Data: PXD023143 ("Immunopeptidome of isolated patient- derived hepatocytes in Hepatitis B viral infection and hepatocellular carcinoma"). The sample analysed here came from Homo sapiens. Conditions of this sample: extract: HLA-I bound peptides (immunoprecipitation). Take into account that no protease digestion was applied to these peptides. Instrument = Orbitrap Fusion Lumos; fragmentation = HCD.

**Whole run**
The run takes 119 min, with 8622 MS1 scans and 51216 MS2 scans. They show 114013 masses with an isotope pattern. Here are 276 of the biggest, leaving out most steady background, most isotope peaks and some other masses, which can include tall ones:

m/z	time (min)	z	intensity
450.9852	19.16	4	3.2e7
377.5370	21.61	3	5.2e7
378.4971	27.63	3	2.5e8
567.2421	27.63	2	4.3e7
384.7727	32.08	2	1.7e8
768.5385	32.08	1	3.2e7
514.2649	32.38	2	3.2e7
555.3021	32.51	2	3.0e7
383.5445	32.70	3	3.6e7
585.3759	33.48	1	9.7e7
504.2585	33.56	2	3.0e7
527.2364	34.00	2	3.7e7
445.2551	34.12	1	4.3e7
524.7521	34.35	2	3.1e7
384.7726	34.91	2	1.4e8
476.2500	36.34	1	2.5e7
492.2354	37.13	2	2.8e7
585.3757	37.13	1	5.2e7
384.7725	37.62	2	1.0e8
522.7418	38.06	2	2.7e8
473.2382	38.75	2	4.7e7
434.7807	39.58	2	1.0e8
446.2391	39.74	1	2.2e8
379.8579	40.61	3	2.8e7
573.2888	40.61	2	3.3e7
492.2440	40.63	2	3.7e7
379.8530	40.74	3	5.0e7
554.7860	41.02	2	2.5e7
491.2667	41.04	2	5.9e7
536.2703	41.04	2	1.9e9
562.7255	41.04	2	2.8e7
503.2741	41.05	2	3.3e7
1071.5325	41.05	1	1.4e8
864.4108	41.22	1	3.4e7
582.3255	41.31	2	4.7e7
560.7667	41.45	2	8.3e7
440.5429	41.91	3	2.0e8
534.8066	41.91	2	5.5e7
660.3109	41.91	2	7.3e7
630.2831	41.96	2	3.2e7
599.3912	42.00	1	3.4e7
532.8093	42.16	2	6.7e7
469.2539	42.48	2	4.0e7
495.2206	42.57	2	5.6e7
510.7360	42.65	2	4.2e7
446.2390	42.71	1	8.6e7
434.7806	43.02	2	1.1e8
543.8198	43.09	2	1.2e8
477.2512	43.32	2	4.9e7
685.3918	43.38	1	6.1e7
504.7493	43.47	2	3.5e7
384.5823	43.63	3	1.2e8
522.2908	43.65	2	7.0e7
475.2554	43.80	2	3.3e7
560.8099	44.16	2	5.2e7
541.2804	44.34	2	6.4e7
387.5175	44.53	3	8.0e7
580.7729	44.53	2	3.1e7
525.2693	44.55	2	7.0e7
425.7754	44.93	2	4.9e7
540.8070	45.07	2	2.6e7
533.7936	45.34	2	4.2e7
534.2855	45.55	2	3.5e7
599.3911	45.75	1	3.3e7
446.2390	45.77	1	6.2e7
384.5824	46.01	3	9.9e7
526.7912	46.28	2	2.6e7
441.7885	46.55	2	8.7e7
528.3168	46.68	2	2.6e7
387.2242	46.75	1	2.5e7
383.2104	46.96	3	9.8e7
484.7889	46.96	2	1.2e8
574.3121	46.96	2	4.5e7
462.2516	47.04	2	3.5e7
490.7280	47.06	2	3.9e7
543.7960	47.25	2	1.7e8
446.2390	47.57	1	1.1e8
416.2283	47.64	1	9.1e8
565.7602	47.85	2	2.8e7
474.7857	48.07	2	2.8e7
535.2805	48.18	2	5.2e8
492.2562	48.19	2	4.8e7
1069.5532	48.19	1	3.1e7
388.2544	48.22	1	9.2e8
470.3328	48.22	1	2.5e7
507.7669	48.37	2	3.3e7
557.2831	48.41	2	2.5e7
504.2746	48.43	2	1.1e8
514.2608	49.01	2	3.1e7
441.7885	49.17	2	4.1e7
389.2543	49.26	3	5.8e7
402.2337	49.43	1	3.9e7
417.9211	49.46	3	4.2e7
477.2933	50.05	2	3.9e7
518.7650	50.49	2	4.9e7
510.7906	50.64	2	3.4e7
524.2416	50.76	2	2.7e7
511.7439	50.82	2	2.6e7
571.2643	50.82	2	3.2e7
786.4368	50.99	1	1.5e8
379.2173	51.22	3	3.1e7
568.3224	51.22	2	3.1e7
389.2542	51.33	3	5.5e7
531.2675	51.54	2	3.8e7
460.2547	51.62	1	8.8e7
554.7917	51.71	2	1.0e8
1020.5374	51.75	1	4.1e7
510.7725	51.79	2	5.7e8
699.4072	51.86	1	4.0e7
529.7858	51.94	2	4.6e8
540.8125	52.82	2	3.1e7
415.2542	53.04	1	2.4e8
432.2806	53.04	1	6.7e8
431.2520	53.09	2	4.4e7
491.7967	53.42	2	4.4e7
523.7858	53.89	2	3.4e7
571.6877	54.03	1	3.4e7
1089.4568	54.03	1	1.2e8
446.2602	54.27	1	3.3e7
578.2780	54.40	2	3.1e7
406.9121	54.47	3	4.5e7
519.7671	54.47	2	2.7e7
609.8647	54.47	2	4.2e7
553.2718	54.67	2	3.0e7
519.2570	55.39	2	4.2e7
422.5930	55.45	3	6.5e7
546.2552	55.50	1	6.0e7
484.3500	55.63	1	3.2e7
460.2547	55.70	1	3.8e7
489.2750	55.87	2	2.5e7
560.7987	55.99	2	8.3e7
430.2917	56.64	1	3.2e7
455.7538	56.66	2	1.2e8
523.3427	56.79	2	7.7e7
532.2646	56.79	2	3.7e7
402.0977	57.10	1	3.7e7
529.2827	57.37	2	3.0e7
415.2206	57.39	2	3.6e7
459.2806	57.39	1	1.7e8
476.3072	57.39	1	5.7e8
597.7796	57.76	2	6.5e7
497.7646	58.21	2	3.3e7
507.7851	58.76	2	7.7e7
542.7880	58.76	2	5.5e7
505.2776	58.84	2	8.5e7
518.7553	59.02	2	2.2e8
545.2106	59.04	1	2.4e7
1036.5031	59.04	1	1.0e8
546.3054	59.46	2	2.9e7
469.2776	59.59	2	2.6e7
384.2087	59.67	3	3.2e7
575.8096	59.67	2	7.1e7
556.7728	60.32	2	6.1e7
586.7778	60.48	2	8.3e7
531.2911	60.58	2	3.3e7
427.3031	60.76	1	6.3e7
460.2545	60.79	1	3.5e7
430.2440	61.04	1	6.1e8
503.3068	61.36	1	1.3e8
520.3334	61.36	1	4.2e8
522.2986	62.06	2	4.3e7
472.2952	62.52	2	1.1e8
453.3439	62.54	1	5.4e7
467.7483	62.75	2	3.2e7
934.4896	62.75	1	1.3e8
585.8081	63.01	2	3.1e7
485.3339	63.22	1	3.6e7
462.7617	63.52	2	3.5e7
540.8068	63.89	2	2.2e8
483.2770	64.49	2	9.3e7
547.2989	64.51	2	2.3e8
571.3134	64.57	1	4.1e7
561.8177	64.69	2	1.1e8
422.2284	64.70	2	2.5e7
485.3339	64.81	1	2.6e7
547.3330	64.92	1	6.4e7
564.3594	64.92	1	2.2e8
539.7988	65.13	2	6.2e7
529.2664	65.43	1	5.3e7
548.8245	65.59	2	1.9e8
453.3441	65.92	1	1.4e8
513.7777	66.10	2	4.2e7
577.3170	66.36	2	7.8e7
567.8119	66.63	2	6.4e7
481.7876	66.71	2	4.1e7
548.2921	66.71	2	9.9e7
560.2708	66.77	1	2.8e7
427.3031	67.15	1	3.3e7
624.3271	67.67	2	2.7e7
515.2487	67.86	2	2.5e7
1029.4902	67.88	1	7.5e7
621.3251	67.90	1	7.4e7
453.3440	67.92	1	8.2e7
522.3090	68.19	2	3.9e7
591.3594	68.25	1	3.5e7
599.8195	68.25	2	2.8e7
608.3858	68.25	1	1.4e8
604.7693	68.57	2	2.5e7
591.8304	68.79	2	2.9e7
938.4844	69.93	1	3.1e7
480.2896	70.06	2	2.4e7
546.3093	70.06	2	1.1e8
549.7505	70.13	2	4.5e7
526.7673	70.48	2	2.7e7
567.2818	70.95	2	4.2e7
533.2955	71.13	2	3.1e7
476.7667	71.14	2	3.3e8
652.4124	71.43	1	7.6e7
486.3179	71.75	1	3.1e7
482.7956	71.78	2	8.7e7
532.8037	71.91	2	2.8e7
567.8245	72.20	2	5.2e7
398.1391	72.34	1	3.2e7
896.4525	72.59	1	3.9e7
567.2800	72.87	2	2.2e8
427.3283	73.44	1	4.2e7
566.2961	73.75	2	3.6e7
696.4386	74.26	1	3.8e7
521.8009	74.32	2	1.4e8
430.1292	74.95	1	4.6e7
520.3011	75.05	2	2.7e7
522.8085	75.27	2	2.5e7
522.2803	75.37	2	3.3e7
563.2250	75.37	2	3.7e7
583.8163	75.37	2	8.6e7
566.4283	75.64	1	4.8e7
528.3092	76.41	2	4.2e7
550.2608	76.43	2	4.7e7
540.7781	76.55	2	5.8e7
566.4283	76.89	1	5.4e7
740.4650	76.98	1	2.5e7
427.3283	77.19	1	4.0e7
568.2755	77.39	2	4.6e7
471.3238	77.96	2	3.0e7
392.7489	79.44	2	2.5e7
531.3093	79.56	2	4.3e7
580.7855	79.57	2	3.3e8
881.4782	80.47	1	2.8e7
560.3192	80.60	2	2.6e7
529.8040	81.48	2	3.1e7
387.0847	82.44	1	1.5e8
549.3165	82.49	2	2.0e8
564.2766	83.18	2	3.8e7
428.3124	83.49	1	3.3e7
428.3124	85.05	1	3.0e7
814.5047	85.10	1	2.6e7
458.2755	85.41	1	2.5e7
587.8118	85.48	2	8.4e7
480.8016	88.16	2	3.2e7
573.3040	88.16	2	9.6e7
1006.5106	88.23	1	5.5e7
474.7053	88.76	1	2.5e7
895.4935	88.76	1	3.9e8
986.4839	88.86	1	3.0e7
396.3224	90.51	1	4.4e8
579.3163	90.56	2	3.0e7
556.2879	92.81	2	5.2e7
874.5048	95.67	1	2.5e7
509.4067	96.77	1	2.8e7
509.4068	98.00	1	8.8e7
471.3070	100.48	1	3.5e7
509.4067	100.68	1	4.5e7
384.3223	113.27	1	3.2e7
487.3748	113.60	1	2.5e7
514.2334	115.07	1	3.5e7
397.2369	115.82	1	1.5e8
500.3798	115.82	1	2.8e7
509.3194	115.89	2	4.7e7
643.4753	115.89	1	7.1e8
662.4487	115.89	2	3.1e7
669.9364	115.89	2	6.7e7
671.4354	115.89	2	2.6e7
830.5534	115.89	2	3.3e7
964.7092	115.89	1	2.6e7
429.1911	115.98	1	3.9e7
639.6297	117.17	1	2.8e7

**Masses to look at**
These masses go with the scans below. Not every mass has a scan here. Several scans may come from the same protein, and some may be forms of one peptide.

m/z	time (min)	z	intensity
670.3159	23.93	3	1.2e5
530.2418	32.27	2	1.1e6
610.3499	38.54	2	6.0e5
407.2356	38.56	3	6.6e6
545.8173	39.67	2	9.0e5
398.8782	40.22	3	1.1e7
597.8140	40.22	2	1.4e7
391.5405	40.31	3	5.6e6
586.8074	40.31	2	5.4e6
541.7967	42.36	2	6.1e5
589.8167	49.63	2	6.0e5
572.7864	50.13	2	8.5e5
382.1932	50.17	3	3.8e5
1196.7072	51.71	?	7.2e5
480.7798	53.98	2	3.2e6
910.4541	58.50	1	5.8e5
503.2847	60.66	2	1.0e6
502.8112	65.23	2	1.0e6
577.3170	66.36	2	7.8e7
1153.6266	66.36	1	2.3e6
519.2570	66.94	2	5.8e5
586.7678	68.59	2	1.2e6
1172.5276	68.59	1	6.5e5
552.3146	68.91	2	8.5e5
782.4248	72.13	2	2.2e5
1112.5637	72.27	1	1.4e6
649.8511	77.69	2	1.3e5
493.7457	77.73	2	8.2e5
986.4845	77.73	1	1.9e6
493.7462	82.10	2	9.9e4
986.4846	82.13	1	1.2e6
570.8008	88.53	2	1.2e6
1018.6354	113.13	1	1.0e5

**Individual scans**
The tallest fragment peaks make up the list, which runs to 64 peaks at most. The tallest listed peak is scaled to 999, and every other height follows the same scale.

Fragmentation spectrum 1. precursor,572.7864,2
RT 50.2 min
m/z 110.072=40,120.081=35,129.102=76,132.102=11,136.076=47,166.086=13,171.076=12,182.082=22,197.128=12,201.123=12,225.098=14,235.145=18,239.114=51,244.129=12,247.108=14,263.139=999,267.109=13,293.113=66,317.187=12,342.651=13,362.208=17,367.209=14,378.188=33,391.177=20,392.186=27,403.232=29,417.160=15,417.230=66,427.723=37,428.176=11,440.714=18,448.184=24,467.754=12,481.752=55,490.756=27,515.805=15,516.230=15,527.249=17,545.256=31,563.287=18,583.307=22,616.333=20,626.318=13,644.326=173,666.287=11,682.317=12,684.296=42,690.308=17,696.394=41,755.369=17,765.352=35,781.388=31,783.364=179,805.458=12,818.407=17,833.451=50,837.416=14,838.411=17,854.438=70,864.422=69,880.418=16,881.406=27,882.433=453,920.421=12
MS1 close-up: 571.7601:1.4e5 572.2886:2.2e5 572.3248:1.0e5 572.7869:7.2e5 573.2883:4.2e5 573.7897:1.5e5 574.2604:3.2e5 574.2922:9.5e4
Fragment assignments: {"H immonium": 110.072, "F immonium": 120.081, "y1": 166.086, "int. VP": 197.128, "b2": 239.114, "int. KD": 244.129, "y2": 263.139, "b6 2+": 342.651, "y3": 362.208, "b3": 367.209, "b7 2+": 392.186, "int. DSDV": 417.160, "b6-H2O": 666.287, "b6": 684.296, "a7": 755.369, "b7-H2O": 765.352, "b7": 783.364, "a8": 854.438, "b8-H2O": 864.422, "b8": 882.433}
Possible peptides:
* THKDSDVVPF (confidence 99%)

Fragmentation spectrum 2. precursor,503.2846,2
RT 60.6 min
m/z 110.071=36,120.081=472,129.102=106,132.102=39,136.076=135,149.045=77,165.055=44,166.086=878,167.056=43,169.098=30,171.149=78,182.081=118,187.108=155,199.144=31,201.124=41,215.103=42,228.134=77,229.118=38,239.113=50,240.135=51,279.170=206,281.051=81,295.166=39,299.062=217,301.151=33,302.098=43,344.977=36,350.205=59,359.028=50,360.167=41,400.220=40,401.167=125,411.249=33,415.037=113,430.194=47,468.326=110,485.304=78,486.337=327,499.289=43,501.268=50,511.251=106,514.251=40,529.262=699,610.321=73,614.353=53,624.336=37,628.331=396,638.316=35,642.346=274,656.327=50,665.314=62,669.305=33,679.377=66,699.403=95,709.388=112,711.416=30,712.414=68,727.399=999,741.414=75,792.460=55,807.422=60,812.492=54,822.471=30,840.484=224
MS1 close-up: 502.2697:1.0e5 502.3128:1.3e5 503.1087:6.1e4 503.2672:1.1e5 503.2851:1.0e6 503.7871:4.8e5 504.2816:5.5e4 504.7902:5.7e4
Fragment assignments: {"F immonium": 120.081, "y1": 166.086, "a2": 171.149, "b2": 199.144, "int. EV-CO": 201.124, "int. EV": 229.118, "y2": 279.170, "int. KGD": 301.151, "int. GDE": 302.098, "int. VKGD": 400.220, "int. GDEV": 401.167, "int. KGDE": 430.194, "b5": 499.289, "b6-H2O": 610.321, "b6": 628.331, "a7": 699.403, "b7-H2O": 709.388, "b7": 727.399, "y7": 807.422, "a8": 812.492, "b8-H2O": 822.471, "b8": 840.484}
Possible peptides:
* VVKGDEVIF (confidence 99%)

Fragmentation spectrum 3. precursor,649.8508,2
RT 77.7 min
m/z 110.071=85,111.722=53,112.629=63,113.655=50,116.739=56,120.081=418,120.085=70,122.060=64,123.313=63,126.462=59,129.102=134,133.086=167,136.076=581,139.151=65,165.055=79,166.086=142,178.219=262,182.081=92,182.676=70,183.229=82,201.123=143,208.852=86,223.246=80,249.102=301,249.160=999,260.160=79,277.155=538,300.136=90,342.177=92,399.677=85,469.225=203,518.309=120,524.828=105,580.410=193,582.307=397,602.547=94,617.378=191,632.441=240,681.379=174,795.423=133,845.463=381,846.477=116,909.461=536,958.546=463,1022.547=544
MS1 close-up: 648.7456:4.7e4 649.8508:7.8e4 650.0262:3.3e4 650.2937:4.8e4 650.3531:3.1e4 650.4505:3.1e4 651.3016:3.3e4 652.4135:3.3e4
Fragment assignments: {"F immonium": 120.081, "Y immonium": 136.076, "y1": 166.086, "a2": 249.160, "b2": 277.155, "int. LNN": 342.177, "y3": 469.225, "y4-CH4SO": 518.309, "y4": 582.307, "y5-CH4SO": 617.378, "y5": 681.379, "y6": 795.423, "y7-CH4SO": 845.463, "y7": 909.461, "y8-CH4SO": 958.546, "y8": 1022.547}
Possible peptides:
* IYLNNVIM(+15.99)RF (confidence 99%)

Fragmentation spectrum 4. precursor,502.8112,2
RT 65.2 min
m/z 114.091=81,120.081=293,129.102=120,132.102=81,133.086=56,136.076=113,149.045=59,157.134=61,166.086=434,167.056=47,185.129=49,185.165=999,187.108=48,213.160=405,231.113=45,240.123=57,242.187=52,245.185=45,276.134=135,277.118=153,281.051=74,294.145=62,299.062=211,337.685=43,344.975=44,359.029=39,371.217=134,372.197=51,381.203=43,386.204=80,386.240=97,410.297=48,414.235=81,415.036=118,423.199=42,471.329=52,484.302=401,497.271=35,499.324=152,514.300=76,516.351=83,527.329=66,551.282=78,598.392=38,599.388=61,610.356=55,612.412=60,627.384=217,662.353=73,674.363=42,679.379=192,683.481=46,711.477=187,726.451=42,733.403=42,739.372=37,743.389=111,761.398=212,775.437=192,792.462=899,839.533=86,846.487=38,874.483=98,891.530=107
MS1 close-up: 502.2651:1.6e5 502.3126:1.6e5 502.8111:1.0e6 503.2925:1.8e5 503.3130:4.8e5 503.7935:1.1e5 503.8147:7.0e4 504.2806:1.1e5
Fragment assignments: {"F immonium": 120.081, "y1": 166.086, "a2": 185.165, "b2": 213.160, "int. LK": 242.187, "y2-H2O": 276.134, "y2-NH3": 277.118, "y2": 294.145, "int. TGVQ": 386.204, "int. KTGV": 386.240, "y5": 551.282, "b6": 612.412, "y6-NH3": 662.353, "y6": 679.379, "a7": 683.481, "b7": 711.477, "y7-NH3": 775.437, "y7": 792.462, "b8": 839.533, "y8": 891.530}
Possible peptides:
* LVLKTGVQF (confidence 50%)
* LVIKTGVQF (confidence 50%)

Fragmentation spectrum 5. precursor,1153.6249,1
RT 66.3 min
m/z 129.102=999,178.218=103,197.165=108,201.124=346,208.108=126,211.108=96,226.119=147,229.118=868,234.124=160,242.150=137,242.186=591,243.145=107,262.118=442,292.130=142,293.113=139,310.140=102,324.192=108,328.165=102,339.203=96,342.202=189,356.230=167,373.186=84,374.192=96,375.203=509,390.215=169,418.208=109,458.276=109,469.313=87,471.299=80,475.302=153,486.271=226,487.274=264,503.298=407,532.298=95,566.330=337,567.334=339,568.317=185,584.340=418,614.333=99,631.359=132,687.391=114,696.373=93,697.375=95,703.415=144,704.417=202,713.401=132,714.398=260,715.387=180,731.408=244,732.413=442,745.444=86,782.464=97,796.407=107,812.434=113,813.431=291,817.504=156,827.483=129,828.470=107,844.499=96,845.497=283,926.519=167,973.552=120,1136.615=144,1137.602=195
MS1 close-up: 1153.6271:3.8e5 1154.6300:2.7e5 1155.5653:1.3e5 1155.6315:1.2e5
Fragment assignments: {"a2": 201.124, "b2": 229.118, "y2-H2O": 292.130, "y2": 310.140, "b3": 342.202, "int. IKN": 356.230, "int. NFI": 375.203, "int. KNF": 390.215, "int. IKNF": 503.298, "b5-H2O": 566.330, "b5": 584.340, "a6": 703.415, "b6-H2O": 713.401, "b6": 731.408, "y6": 812.434, "b7": 844.499}
Possible peptides:
* EVIKNFIQY (confidence 99%)

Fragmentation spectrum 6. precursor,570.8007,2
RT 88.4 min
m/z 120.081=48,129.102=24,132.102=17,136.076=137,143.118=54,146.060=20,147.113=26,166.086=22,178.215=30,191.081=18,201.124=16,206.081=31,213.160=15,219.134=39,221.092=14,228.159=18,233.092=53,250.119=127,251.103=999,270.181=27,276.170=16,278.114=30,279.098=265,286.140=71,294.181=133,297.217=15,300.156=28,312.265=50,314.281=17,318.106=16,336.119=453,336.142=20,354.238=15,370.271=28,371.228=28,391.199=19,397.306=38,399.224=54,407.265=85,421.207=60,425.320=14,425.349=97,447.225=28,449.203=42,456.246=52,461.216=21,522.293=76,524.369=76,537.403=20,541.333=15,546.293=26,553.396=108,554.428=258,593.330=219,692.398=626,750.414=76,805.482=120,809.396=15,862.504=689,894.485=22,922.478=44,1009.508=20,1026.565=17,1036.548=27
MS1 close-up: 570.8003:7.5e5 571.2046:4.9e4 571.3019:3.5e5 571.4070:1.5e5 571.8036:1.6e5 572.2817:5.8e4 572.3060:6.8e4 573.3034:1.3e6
Fragment assignments: {"F immonium": 120.081, "y1-H2O": 129.102, "Y immonium": 136.076, "y1": 147.113, "int. IV": 213.160, "int. YG": 221.092, "a2": 251.103, "int. GIV": 270.181, "y2-H2O": 276.170, "b2": 279.098, "int. VAD": 286.140, "y2": 294.181, "int. ADL": 300.156, "b3-H2O": 318.106, "b3": 336.119, "int. IVAD": 399.224, "y3": 407.265, "a4": 421.207, "int. ADLF": 447.225, "b4": 449.203, "y4": 522.293, "y5": 593.330, "y6": 692.398, "y7": 805.482, "y8": 862.504}
Possible peptides:
* DYGIVADLFK (confidence 99%)
Likely interfering peptide: NYLDRFLSL, charge 2, m/z 570.81; its peaks: y1 132.102, y2 219.134, b2 278.114, b3 391.199, y6 750.414, b6 809.396, b7 922.478, b8 1009.508, y8 1026.565

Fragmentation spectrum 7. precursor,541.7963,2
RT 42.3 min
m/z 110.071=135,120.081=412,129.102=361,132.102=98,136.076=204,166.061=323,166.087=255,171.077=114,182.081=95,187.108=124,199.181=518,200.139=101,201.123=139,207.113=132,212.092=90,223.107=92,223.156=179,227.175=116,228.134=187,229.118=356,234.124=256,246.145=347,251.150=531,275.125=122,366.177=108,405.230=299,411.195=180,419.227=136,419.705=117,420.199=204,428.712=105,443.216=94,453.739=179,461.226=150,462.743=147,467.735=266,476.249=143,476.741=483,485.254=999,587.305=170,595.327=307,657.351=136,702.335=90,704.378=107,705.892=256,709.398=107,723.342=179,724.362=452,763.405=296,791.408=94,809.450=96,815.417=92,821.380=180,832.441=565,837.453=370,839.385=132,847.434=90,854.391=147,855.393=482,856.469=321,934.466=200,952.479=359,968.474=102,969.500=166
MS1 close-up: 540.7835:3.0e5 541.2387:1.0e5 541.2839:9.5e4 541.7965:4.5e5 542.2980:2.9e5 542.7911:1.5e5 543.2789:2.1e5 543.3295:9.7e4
Fragment assignments: {"H immonium": 110.071, "y1": 132.102, "a2": 223.156, "y2-H2O": 228.134, "y2-NH3": 229.118, "y2": 246.145, "b2": 251.150, "b3": 366.177, "b7 2+": 419.227, "b8-NH3 2+": 467.735, "b8 2+": 476.249, "y8-NH3 2+": 476.741, "y8 2+": 485.254, "b6": 724.362, "a7": 809.450, "y7-NH3": 815.417, "y7": 832.441, "b7": 837.453, "b8-NH3": 934.466, "y8-NH3": 952.479, "y8": 969.500}
Possible peptides:
* IHDKTEINL (confidence 99%)

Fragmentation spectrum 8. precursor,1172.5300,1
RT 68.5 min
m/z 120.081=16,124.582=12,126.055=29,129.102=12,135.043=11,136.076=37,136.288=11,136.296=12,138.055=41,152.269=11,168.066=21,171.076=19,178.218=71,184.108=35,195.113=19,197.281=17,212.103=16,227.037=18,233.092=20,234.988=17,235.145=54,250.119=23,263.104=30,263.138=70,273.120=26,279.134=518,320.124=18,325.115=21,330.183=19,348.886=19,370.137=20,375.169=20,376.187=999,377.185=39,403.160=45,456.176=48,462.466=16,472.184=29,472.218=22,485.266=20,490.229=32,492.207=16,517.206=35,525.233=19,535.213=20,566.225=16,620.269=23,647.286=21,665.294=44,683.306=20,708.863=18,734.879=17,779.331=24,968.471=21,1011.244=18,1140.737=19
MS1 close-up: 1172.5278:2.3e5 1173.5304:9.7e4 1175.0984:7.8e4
Fragment assignments: {"F immonium": 120.081, "Y immonium": 136.076, "int. NP-CO": 184.108, "int. PP": 195.113, "int. NP": 212.103, "a2": 235.145, "int. FD": 263.104, "b2": 263.138, "int. GTN": 273.120, "y2": 279.134, "int. FDG": 320.124, "y3": 376.187, "y4-H2O": 472.218, "y4": 490.229, "b4": 525.233, "b6-H2O": 665.294, "b6": 683.306, "b7-H2O": 779.331}
Possible peptides:
* YVFDGTNPPY (confidence 99%)

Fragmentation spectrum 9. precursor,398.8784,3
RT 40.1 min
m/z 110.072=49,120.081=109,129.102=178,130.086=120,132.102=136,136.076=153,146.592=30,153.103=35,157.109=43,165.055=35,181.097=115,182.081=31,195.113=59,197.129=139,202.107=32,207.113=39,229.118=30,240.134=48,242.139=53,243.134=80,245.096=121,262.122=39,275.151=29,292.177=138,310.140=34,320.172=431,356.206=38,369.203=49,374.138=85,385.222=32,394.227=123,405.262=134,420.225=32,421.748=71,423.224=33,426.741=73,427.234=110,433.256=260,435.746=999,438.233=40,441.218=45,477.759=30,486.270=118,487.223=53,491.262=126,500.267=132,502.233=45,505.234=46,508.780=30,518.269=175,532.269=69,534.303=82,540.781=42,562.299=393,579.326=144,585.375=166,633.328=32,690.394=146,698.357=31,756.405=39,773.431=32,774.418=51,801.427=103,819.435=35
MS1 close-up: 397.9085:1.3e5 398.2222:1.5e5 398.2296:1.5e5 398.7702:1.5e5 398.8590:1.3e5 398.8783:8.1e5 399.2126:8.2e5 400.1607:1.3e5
Fragment assignments: {"y1": 132.102, "Y immonium": 136.076, "y2-H2O": 243.134, "a2": 292.177, "b2": 320.172, "int. PM(+15.99)E": 374.138, "b6-H2O 2+": 385.222, "b6 2+": 394.227, "a3": 405.262, "b3": 433.256, "y7 2+": 438.233, "y4-H2O": 487.223, "int. EKPM(+15.99)": 502.233, "y4": 505.234, "b8 2+": 532.269, "a4": 534.303, "b4": 562.299, "y5": 633.328, "b5": 690.394}
Possible peptides:
* RYLEKPM(+15.99)EI (confidence 99%)

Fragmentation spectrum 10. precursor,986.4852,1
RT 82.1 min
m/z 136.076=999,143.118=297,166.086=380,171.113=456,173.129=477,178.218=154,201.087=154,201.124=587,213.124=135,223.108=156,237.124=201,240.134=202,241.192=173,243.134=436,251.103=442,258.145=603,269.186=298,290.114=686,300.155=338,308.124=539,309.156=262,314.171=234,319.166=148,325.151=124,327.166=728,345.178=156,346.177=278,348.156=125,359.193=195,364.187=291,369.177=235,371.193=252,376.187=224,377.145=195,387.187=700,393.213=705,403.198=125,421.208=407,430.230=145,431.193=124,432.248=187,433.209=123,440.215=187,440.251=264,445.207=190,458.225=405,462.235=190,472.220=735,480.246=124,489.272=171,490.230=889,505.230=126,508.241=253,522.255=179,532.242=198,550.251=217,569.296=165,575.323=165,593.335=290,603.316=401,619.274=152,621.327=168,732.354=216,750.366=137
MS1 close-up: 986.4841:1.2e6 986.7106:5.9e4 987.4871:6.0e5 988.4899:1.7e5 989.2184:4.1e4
Fragment assignments: {"Y immonium": 136.076, "y1": 166.086, "a2": 173.129, "b2": 201.124, "y2": 237.124, "int. SGL-H2O": 240.134, "int. SGL": 258.145, "int. YSG-H2O": 290.114, "int. GLE": 300.155, "int. YSG": 308.124, "int. LEA": 314.171, "y3-H2O": 348.156, "b3": 364.187, "int. GLEA": 371.193, "int. SGLE": 387.187, "int. IYSG": 421.208, "b4-H2O": 433.209, "a5": 480.246, "b5-H2O": 490.230, "b5": 508.241, "b6-H2O": 603.316, "b6": 621.327, "b7-H2O": 732.354, "b7": 750.366}
Possible peptides:
* SIYSGLEAF (confidence 98%)

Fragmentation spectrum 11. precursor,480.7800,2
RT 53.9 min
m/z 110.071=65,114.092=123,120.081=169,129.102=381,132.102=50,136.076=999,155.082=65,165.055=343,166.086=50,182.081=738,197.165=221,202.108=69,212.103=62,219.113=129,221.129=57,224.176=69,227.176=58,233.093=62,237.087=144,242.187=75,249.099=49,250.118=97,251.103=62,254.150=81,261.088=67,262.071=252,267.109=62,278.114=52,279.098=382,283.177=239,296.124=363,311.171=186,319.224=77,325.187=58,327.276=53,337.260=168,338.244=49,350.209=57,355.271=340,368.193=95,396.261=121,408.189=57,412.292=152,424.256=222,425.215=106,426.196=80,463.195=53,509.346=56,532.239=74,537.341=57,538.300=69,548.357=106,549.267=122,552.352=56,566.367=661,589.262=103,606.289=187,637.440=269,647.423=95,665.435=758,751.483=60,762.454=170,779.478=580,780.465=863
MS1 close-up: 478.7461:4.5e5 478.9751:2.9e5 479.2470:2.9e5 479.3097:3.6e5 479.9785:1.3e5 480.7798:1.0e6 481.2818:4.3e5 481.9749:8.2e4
Fragment assignments: {"Y immonium": 136.076, "int. GP": 155.082, "y1": 182.081, "int. GPG": 212.103, "b2-H2O": 224.176, "int. LL": 227.176, "b2": 242.187, "int. PGV": 254.150, "y2-H2O": 278.114, "y2-NH3": 279.098, "y2": 296.124, "int. GPGV": 311.171, "int. LGPG": 325.187, "a3": 327.276, "b3-H2O": 337.260, "b3-NH3": 338.244, "b3": 355.271, "int. PGVN": 368.193, "b4": 412.292, "b5": 509.346, "y5-NH3": 532.239, "b6-H2O": 548.357, "y5": 549.267, "b6": 566.367, "y6-NH3": 589.262, "y6": 606.289, "a7": 637.440, "b7-H2O": 647.423, "b7": 665.435, "a8": 751.483, "b8-NH3": 762.454, "b8": 779.478}
Possible peptides:
* KLLGPGVNY (confidence 99%)

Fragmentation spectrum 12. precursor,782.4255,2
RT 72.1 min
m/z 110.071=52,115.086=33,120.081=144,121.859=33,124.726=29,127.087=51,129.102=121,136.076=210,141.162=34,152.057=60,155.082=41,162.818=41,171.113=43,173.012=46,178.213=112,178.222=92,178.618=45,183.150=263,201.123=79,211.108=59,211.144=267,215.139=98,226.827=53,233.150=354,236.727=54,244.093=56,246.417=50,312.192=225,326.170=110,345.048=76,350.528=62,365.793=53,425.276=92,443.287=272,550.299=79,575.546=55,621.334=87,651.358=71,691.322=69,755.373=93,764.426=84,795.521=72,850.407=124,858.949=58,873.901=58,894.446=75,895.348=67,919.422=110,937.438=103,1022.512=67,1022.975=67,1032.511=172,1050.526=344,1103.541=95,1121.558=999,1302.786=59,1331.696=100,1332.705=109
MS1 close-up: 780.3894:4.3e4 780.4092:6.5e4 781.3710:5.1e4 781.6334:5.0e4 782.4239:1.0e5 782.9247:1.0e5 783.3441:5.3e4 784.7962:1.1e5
Fragment assignments: {"H immonium": 110.071, "int. PI-CO": 183.150, "int. SL": 201.123, "int. PI": 211.144, "y2-H2O": 215.139, "y2": 233.150, "int. PIT": 312.192, "y4-H2O": 425.276, "y4": 443.287, "b5": 550.299, "b6": 621.334, "b8": 850.407, "b9-H2O": 919.422, "b9": 937.438, "b10-H2O": 1032.511, "b10": 1050.526, "b11-H2O": 1103.541, "b11": 1121.558, "b13": 1331.696, "b13 isotope": 1332.705}
Possible peptides:
* VIAEHANDSLAPITL (confidence 98%)

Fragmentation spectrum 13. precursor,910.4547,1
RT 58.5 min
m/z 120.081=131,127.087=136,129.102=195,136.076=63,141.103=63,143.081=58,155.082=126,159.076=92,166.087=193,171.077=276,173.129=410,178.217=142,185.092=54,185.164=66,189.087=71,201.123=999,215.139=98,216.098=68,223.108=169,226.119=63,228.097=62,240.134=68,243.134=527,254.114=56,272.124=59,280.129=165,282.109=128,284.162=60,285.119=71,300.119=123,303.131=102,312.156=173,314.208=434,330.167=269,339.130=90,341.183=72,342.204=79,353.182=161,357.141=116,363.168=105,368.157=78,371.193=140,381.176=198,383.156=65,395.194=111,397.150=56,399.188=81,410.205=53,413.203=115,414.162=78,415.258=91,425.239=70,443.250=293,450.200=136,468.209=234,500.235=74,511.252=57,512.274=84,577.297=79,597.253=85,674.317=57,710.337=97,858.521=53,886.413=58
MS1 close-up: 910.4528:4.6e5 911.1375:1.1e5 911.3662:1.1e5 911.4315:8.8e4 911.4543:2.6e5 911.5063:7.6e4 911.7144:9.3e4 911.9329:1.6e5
Fragment assignments: {"F immonium": 120.081, "int. TG": 159.076, "y1": 166.087, "int. ST-H2O": 171.077, "a2": 173.129, "int. ST": 189.087, "b2": 201.123, "int. IE-CO": 215.139, "int. TGG": 216.098, "y2": 223.108, "int. IE": 243.134, "y3": 280.129, "int. STGG": 303.131, "int. IES-H2O": 312.156, "b3": 314.208, "int. IES": 330.167, "int. VIE": 342.204, "y4-H2O": 363.168, "y4": 381.176, "a4": 415.258, "b4-H2O": 425.239, "b4": 443.250, "y5-H2O": 450.200, "y5": 468.209, "b5-H2O": 512.274, "y6": 597.253, "y7": 710.337}
Possible peptides:
* TVIESTGGF (confidence 99%)

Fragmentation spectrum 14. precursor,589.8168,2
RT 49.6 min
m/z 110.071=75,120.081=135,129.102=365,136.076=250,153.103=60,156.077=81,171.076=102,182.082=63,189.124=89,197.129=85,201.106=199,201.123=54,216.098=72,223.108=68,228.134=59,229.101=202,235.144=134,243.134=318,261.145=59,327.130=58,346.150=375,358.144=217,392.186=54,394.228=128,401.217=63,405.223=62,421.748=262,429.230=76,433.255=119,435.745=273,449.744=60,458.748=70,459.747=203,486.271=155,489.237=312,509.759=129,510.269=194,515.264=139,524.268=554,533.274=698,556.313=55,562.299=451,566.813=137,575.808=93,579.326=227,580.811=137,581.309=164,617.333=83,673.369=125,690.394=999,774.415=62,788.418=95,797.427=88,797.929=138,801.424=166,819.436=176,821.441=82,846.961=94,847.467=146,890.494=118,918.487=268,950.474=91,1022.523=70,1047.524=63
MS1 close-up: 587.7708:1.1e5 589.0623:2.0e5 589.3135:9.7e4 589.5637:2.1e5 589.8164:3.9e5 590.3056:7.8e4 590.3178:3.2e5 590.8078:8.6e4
Compared with scan 9, the neutral mass is about 15.99 Da lighter. Shared peaks include scan 9's b3, b4, b5 and b6 2+. Shifted by that mass, divided by the ion's charge: that scan's b8 2+ to 524.268, y4 to 489.237, y5 to 617.333.
Fragment assignments: {"Y immonium": 136.076, "int. PM-CO": 201.106, "int. PM": 229.101, "y2-H2O": 243.134, "y2": 261.145, "int. PME": 358.144, "y3": 392.186, "b6 2+": 394.228, "b3": 433.255, "b7 2+": 459.747, "y4": 489.237, "b8-H2O 2+": 515.264, "b8 2+": 524.268, "b4": 562.299, "prec-H2O 2+": 580.811, "prec-H2O 2+ isotope": 581.309, "y5": 617.333, "b5-NH3": 673.369, "b5": 690.394, "a7": 890.494, "b7": 918.487, "y8": 1022.523, "b8": 1047.524}
Possible peptides:
* RYLEKPMEI (confidence 99%)

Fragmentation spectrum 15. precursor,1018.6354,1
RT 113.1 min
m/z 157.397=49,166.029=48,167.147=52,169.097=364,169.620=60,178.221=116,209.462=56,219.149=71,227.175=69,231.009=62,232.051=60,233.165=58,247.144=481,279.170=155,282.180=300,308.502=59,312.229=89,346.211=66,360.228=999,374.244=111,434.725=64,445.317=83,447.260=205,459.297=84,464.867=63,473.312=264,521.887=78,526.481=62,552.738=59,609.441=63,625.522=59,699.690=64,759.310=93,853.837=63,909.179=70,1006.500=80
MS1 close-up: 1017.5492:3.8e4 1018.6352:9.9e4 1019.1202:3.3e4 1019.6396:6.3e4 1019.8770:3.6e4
Fragment assignments: {"int. PA": 169.097, "a2": 219.149, "int. II": 227.175, "b2": 247.144, "y2": 279.170, "int. PAI": 282.180, "b3": 360.228, "int. FII": 374.244, "a4": 445.317, "y4": 447.260, "b4": 473.312}
Possible peptides:
* VFIIVPAIF (confidence 90%)

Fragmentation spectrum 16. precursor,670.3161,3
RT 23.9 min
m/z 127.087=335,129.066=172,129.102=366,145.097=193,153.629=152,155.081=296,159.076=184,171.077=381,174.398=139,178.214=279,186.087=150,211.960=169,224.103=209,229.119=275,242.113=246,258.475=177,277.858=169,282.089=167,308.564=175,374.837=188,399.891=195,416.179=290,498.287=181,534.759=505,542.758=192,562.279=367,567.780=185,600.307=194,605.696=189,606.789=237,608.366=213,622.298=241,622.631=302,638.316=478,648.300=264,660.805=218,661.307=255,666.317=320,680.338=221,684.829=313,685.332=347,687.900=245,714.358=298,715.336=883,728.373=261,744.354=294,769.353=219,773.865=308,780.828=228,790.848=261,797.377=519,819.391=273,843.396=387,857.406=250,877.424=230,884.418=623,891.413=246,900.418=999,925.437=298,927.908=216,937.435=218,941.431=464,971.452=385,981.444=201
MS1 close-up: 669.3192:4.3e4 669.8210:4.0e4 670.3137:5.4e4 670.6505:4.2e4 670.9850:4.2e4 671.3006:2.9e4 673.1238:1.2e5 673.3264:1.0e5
Fragment assignments: no assignments
Possible peptides: no confident match

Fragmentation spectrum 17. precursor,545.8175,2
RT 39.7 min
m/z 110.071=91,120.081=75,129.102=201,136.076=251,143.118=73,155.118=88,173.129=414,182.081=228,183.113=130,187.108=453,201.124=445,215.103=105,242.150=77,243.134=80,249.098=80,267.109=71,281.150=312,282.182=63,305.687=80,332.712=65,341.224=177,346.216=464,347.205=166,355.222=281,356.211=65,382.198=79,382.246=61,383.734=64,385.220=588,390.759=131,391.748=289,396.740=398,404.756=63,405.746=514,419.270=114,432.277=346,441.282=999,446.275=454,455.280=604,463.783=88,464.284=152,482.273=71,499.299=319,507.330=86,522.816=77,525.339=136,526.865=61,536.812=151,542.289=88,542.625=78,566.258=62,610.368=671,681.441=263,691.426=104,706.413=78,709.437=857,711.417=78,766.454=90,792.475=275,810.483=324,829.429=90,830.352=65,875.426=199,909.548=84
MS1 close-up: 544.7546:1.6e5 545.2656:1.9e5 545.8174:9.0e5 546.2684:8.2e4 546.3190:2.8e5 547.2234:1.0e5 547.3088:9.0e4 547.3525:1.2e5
Fragment assignments: {"Y immonium": 136.076, "int. VT-CO": 173.129, "y1": 182.081, "int. VT-H2O": 183.113, "int. VT": 201.124, "y2": 281.150, "b5 2+": 305.687, "b6-H2O 2+": 346.216, "b6 2+": 355.222, "y3": 382.198, "b3": 385.220, "b7-H2O 2+": 396.740, "b7 2+": 405.746, "b8-H2O 2+": 446.275, "b8 2+": 455.280, "b4": 482.273, "int. PKVTV": 525.339, "prec-H2O 2+": 536.812, "b5": 610.368, "a6": 681.441, "b6-H2O": 691.426, "y6": 706.413, "b6": 709.437, "b7-H2O": 792.475, "b7": 810.483, "b8": 909.548}
Possible peptides:
* RVEPKVTVY (confidence 99%)

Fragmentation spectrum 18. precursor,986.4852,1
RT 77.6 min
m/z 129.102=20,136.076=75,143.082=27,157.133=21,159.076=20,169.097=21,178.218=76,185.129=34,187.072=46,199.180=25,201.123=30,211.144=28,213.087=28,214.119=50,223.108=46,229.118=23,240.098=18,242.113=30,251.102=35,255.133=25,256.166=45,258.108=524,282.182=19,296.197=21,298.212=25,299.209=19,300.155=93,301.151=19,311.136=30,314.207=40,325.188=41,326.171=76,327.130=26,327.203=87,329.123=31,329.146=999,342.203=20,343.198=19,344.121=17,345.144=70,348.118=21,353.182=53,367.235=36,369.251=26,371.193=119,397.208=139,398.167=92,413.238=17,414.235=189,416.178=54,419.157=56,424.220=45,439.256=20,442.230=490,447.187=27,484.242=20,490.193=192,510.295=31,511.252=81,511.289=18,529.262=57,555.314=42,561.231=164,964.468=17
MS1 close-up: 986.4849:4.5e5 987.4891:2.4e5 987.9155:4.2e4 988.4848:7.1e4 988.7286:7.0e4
Fragment assignments: {"Y immonium": 136.076, "int. AA": 143.082, "int. AL-CO": 157.133, "a2": 159.076, "int. AL": 185.129, "b2": 187.072, "int. IS": 201.123, "int. AAA": 214.119, "int. SY-CO": 223.108, "int. SY": 251.102, "int. AAL": 256.166, "b3": 258.108, "int. LIS-H2O": 296.197, "int. ALI": 298.212, "a4": 301.151, "b4-H2O": 311.136, "int. LIS": 314.207, "int. AAAL": 327.203, "b4": 329.146, "y2": 345.144, "int. AALI": 369.251, "a5": 414.235, "b5-H2O": 424.220, "b5": 442.230, "b6": 555.314}
Possible peptides:
* DAAALISYY (confidence 99%)

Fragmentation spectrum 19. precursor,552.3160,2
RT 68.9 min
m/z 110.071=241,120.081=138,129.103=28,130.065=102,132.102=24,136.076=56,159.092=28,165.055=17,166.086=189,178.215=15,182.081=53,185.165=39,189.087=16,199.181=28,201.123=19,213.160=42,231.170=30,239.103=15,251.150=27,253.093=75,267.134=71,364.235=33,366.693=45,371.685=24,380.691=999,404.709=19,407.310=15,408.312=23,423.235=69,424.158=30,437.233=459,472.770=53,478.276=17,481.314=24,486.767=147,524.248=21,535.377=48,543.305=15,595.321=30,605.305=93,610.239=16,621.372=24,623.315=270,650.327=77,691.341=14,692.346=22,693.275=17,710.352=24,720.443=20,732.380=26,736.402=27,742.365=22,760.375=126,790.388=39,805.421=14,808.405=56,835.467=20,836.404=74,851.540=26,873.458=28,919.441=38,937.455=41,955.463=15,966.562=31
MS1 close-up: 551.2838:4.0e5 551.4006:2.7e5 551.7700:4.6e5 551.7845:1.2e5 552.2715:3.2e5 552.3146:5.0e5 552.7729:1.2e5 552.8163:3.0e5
Fragment assignments: {"H immonium": 110.071, "y1": 132.102, "int. TV": 201.123, "y2-H2O": 213.160, "y2": 231.170, "int. HL": 251.150, "b2": 253.093, "b7-H2O 2+": 371.685, "b7 2+": 380.691, "b8 2+": 437.233, "y4": 481.314, "b9 2+": 486.767, "b5": 524.248, "prec-H2O 2+": 543.305, "a6": 595.321, "b6-H2O": 605.305, "b6": 623.315, "a7": 732.380, "b7-H2O": 742.365, "b7": 760.375, "y8": 851.540, "b8": 873.458, "y9": 966.562}
Possible peptides:
* HDGLTVHLVI (confidence 99%)

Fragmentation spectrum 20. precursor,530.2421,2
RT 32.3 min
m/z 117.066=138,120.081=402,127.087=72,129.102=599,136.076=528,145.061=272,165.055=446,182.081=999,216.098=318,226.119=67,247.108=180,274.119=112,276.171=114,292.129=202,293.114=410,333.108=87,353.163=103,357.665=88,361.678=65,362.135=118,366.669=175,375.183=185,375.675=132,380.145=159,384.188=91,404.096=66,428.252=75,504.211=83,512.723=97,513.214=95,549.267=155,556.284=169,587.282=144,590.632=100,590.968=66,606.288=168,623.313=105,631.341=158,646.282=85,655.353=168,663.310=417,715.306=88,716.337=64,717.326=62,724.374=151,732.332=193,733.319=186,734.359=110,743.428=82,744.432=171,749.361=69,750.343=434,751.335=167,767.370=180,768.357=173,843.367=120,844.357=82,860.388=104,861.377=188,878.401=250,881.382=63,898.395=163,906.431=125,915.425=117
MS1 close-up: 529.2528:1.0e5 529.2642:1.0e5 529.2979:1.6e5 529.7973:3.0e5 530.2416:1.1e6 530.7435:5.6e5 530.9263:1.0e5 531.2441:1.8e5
Fragment assignments: {"a2": 117.066, "F immonium": 120.081, "Y immonium": 136.076, "b2": 145.061, "y1": 182.081, "int. SQ": 216.098, "b3-H2O": 274.119, "int. FK": 276.171, "b3": 292.129, "y2-NH3": 293.114, "b7-H2O 2+": 366.669, "b7 2+": 375.675, "y3-NH3": 380.145, "b5": 549.267, "b6-NH3": 646.282, "b6": 663.310, "b7-H2O": 732.332, "b7-NH3": 733.319, "b7": 750.343, "y6": 768.357, "b8-H2O": 860.388, "b8-NH3": 861.377, "b8": 878.401, "y7-NH3": 898.395, "y7": 915.425}
Possible peptides:
* GSFKENSQY (confidence 99%)

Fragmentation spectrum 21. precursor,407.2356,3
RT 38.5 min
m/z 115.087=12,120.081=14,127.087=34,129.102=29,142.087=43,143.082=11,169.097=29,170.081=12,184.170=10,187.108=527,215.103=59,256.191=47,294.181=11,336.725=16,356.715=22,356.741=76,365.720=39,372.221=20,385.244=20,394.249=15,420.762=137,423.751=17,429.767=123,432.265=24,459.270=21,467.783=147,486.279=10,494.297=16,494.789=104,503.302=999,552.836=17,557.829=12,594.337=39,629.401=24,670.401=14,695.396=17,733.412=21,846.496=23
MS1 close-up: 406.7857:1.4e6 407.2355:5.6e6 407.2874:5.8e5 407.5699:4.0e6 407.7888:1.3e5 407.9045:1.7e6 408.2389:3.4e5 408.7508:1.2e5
Fragment assignments: {"int. AA-CO": 115.087, "F immonium": 120.081, "int. AA": 143.082, "a2": 187.108, "b2": 215.103, "y2": 294.181, "y7-NH3 2+": 423.751, "y7 2+": 432.265, "y8-NH3 2+": 459.270, "y8 2+": 467.783, "y9-H2O 2+": 494.297, "y9-NH3 2+": 494.789, "y9 2+": 503.302, "y10 2+": 552.836, "y5": 594.337, "y6-NH3": 733.412, "y7-NH3": 846.496}
Possible peptides:
* DVAALRGSRKF (confidence 99%)

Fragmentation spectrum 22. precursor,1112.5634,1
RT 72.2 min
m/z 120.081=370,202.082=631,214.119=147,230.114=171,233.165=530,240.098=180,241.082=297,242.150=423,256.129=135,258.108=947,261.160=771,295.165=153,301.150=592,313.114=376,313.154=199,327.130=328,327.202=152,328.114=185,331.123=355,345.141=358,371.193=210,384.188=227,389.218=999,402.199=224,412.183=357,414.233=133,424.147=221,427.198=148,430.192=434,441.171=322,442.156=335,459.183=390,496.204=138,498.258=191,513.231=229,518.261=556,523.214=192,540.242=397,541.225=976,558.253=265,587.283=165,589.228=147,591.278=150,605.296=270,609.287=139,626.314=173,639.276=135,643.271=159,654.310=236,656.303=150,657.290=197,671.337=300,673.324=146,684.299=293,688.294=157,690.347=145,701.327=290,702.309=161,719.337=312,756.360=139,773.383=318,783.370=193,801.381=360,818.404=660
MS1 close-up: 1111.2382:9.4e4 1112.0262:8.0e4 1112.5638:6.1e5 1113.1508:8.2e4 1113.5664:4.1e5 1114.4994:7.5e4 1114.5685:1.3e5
Fragment assignments: {"F immonium": 120.081, "a2": 233.165, "b2": 261.160, "y2": 295.165, "int. SNV": 301.150, "int. ESN-H2O": 313.114, "int. QES-H2O": 327.130, "int. NVL": 327.202, "int. ESN": 331.123, "int. QES": 345.141, "int. LQE": 371.193, "b3": 389.218, "int. SNVL": 414.233, "int. ESNV": 430.192, "int. QESN": 459.183, "b4": 518.261, "b5-H2O": 587.283, "b5": 605.296, "b6-H2O": 701.327, "b6-NH3": 702.309, "b6": 719.337, "b7-NH3": 801.381, "b7": 818.404}
Possible peptides:
* FLQESNVLY (confidence 99%)

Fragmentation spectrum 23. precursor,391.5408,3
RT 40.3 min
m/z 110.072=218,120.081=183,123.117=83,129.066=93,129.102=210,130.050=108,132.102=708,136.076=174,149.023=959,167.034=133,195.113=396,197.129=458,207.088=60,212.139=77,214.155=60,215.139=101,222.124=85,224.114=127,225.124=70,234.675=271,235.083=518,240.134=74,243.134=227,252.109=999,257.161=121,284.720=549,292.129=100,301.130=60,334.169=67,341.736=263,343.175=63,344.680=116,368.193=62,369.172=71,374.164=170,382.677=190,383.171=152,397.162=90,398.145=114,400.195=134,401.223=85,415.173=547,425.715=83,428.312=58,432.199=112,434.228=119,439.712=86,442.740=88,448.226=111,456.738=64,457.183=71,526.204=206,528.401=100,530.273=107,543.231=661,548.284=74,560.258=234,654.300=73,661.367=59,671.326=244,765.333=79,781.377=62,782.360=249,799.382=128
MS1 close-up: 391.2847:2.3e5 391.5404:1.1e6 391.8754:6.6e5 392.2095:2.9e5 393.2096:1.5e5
Fragment assignments: {"H immonium": 110.072, "y1": 132.102, "Y immonium": 136.076, "a2": 224.114, "b2-NH3": 235.083, "y2-H2O": 243.134, "b2": 252.109, "int. QK": 257.161, "int. YQ": 292.129, "int. HY": 301.130, "b3-H2O": 397.162, "b3-NH3": 398.145, "b6 2+": 400.195, "b3": 415.173, "b7-NH3 2+": 448.226, "b7 2+": 456.738, "b4-NH3": 526.204, "b4": 543.231, "int. YQKQ": 548.284, "b5-NH3": 654.300, "b5": 671.326, "b6-H2O": 781.377, "b6-NH3": 782.360, "b6": 799.382}
Possible peptides:
* NHYQKQLEI (confidence 99%)

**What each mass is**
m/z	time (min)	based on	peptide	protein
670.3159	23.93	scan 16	unlabelled	-
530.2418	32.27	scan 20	GSFKENSQY	C5
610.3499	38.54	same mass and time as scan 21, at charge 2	DVAALRGSRKF	STAT3
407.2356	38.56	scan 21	DVAALRGSRKF	STAT3
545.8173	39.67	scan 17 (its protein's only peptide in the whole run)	RVEPKVTVY	HLA-DRB5 (rests on one peptide)
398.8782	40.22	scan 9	RYLEKPM(+15.99)EI	STAT3
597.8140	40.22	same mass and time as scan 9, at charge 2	RYLEKPM(+15.99)EI	STAT3
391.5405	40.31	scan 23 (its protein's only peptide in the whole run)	NHYQKQLEI	LRPAP1 (rests on one peptide)
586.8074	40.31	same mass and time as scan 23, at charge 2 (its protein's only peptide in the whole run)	NHYQKQLEI	LRPAP1 (rests on one peptide)
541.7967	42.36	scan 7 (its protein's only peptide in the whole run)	IHDKTEINL	CWC22 (rests on one peptide)
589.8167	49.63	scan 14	RYLEKPMEI	STAT3
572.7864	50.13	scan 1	THKDSDVVPF	SHANK3
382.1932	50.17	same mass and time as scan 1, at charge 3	THKDSDVVPF	SHANK3
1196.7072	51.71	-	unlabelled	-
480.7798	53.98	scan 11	KLLGPGVNY	STAT3
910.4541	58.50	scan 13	TVIESTGGF	C5
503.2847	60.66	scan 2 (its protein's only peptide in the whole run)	VVKGDEVIF	CDC73 (rests on one peptide)
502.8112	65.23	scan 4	LVLKTGVQF (I or L uncertain)	STAT3 (or a close relative)
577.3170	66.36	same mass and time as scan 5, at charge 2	EVIKNFIQY	EIF3L
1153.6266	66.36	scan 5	EVIKNFIQY	EIF3L
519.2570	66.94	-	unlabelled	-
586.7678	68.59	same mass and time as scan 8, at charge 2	YVFDGTNPPY	MAT2B
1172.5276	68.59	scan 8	YVFDGTNPPY	MAT2B
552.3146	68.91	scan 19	HDGLTVHLVI	UBQLN1 (or a close relative)
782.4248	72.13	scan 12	VIAEHANDSLAPITL	ETFA
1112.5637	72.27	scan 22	FLQESNVLY	STAT3
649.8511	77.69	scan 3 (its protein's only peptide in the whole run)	IYLNNVIM(+15.99)RF	SRGAP1 (rests on one peptide)
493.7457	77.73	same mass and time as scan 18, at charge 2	DAAALISYY	SIN3B
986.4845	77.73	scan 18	DAAALISYY	SIN3B
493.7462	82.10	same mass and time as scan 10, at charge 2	SIYSGLEAF	HMGCS1
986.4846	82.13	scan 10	SIYSGLEAF	HMGCS1
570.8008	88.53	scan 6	DYGIVADLFK	ETFA
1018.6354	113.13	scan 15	VFIIVPAIF	GPAT4

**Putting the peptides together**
- Scans 4, 9, 11, 14, 21 and 22: 5 peptides of Signal transducer and activator of transcription 3 (STAT3, P40763). These scans cover residues 71-79, 93-101, 337-345, 374-384 and 531-539 of its 770 residues. 1 of the peptides could also come from a close relative.
- Scans 6 and 12: 2 peptides of Electron transfer flavoprotein subunit alpha, mitochondrial (ETFA, P13804). These scans cover residues 24-38 and 312-321 of its 333 residues.
- Scans 13 and 20: 2 peptides of Complement C5 (C5, P01031). These scans cover residues 328-336 and 1116-1124 of its 1676 residues.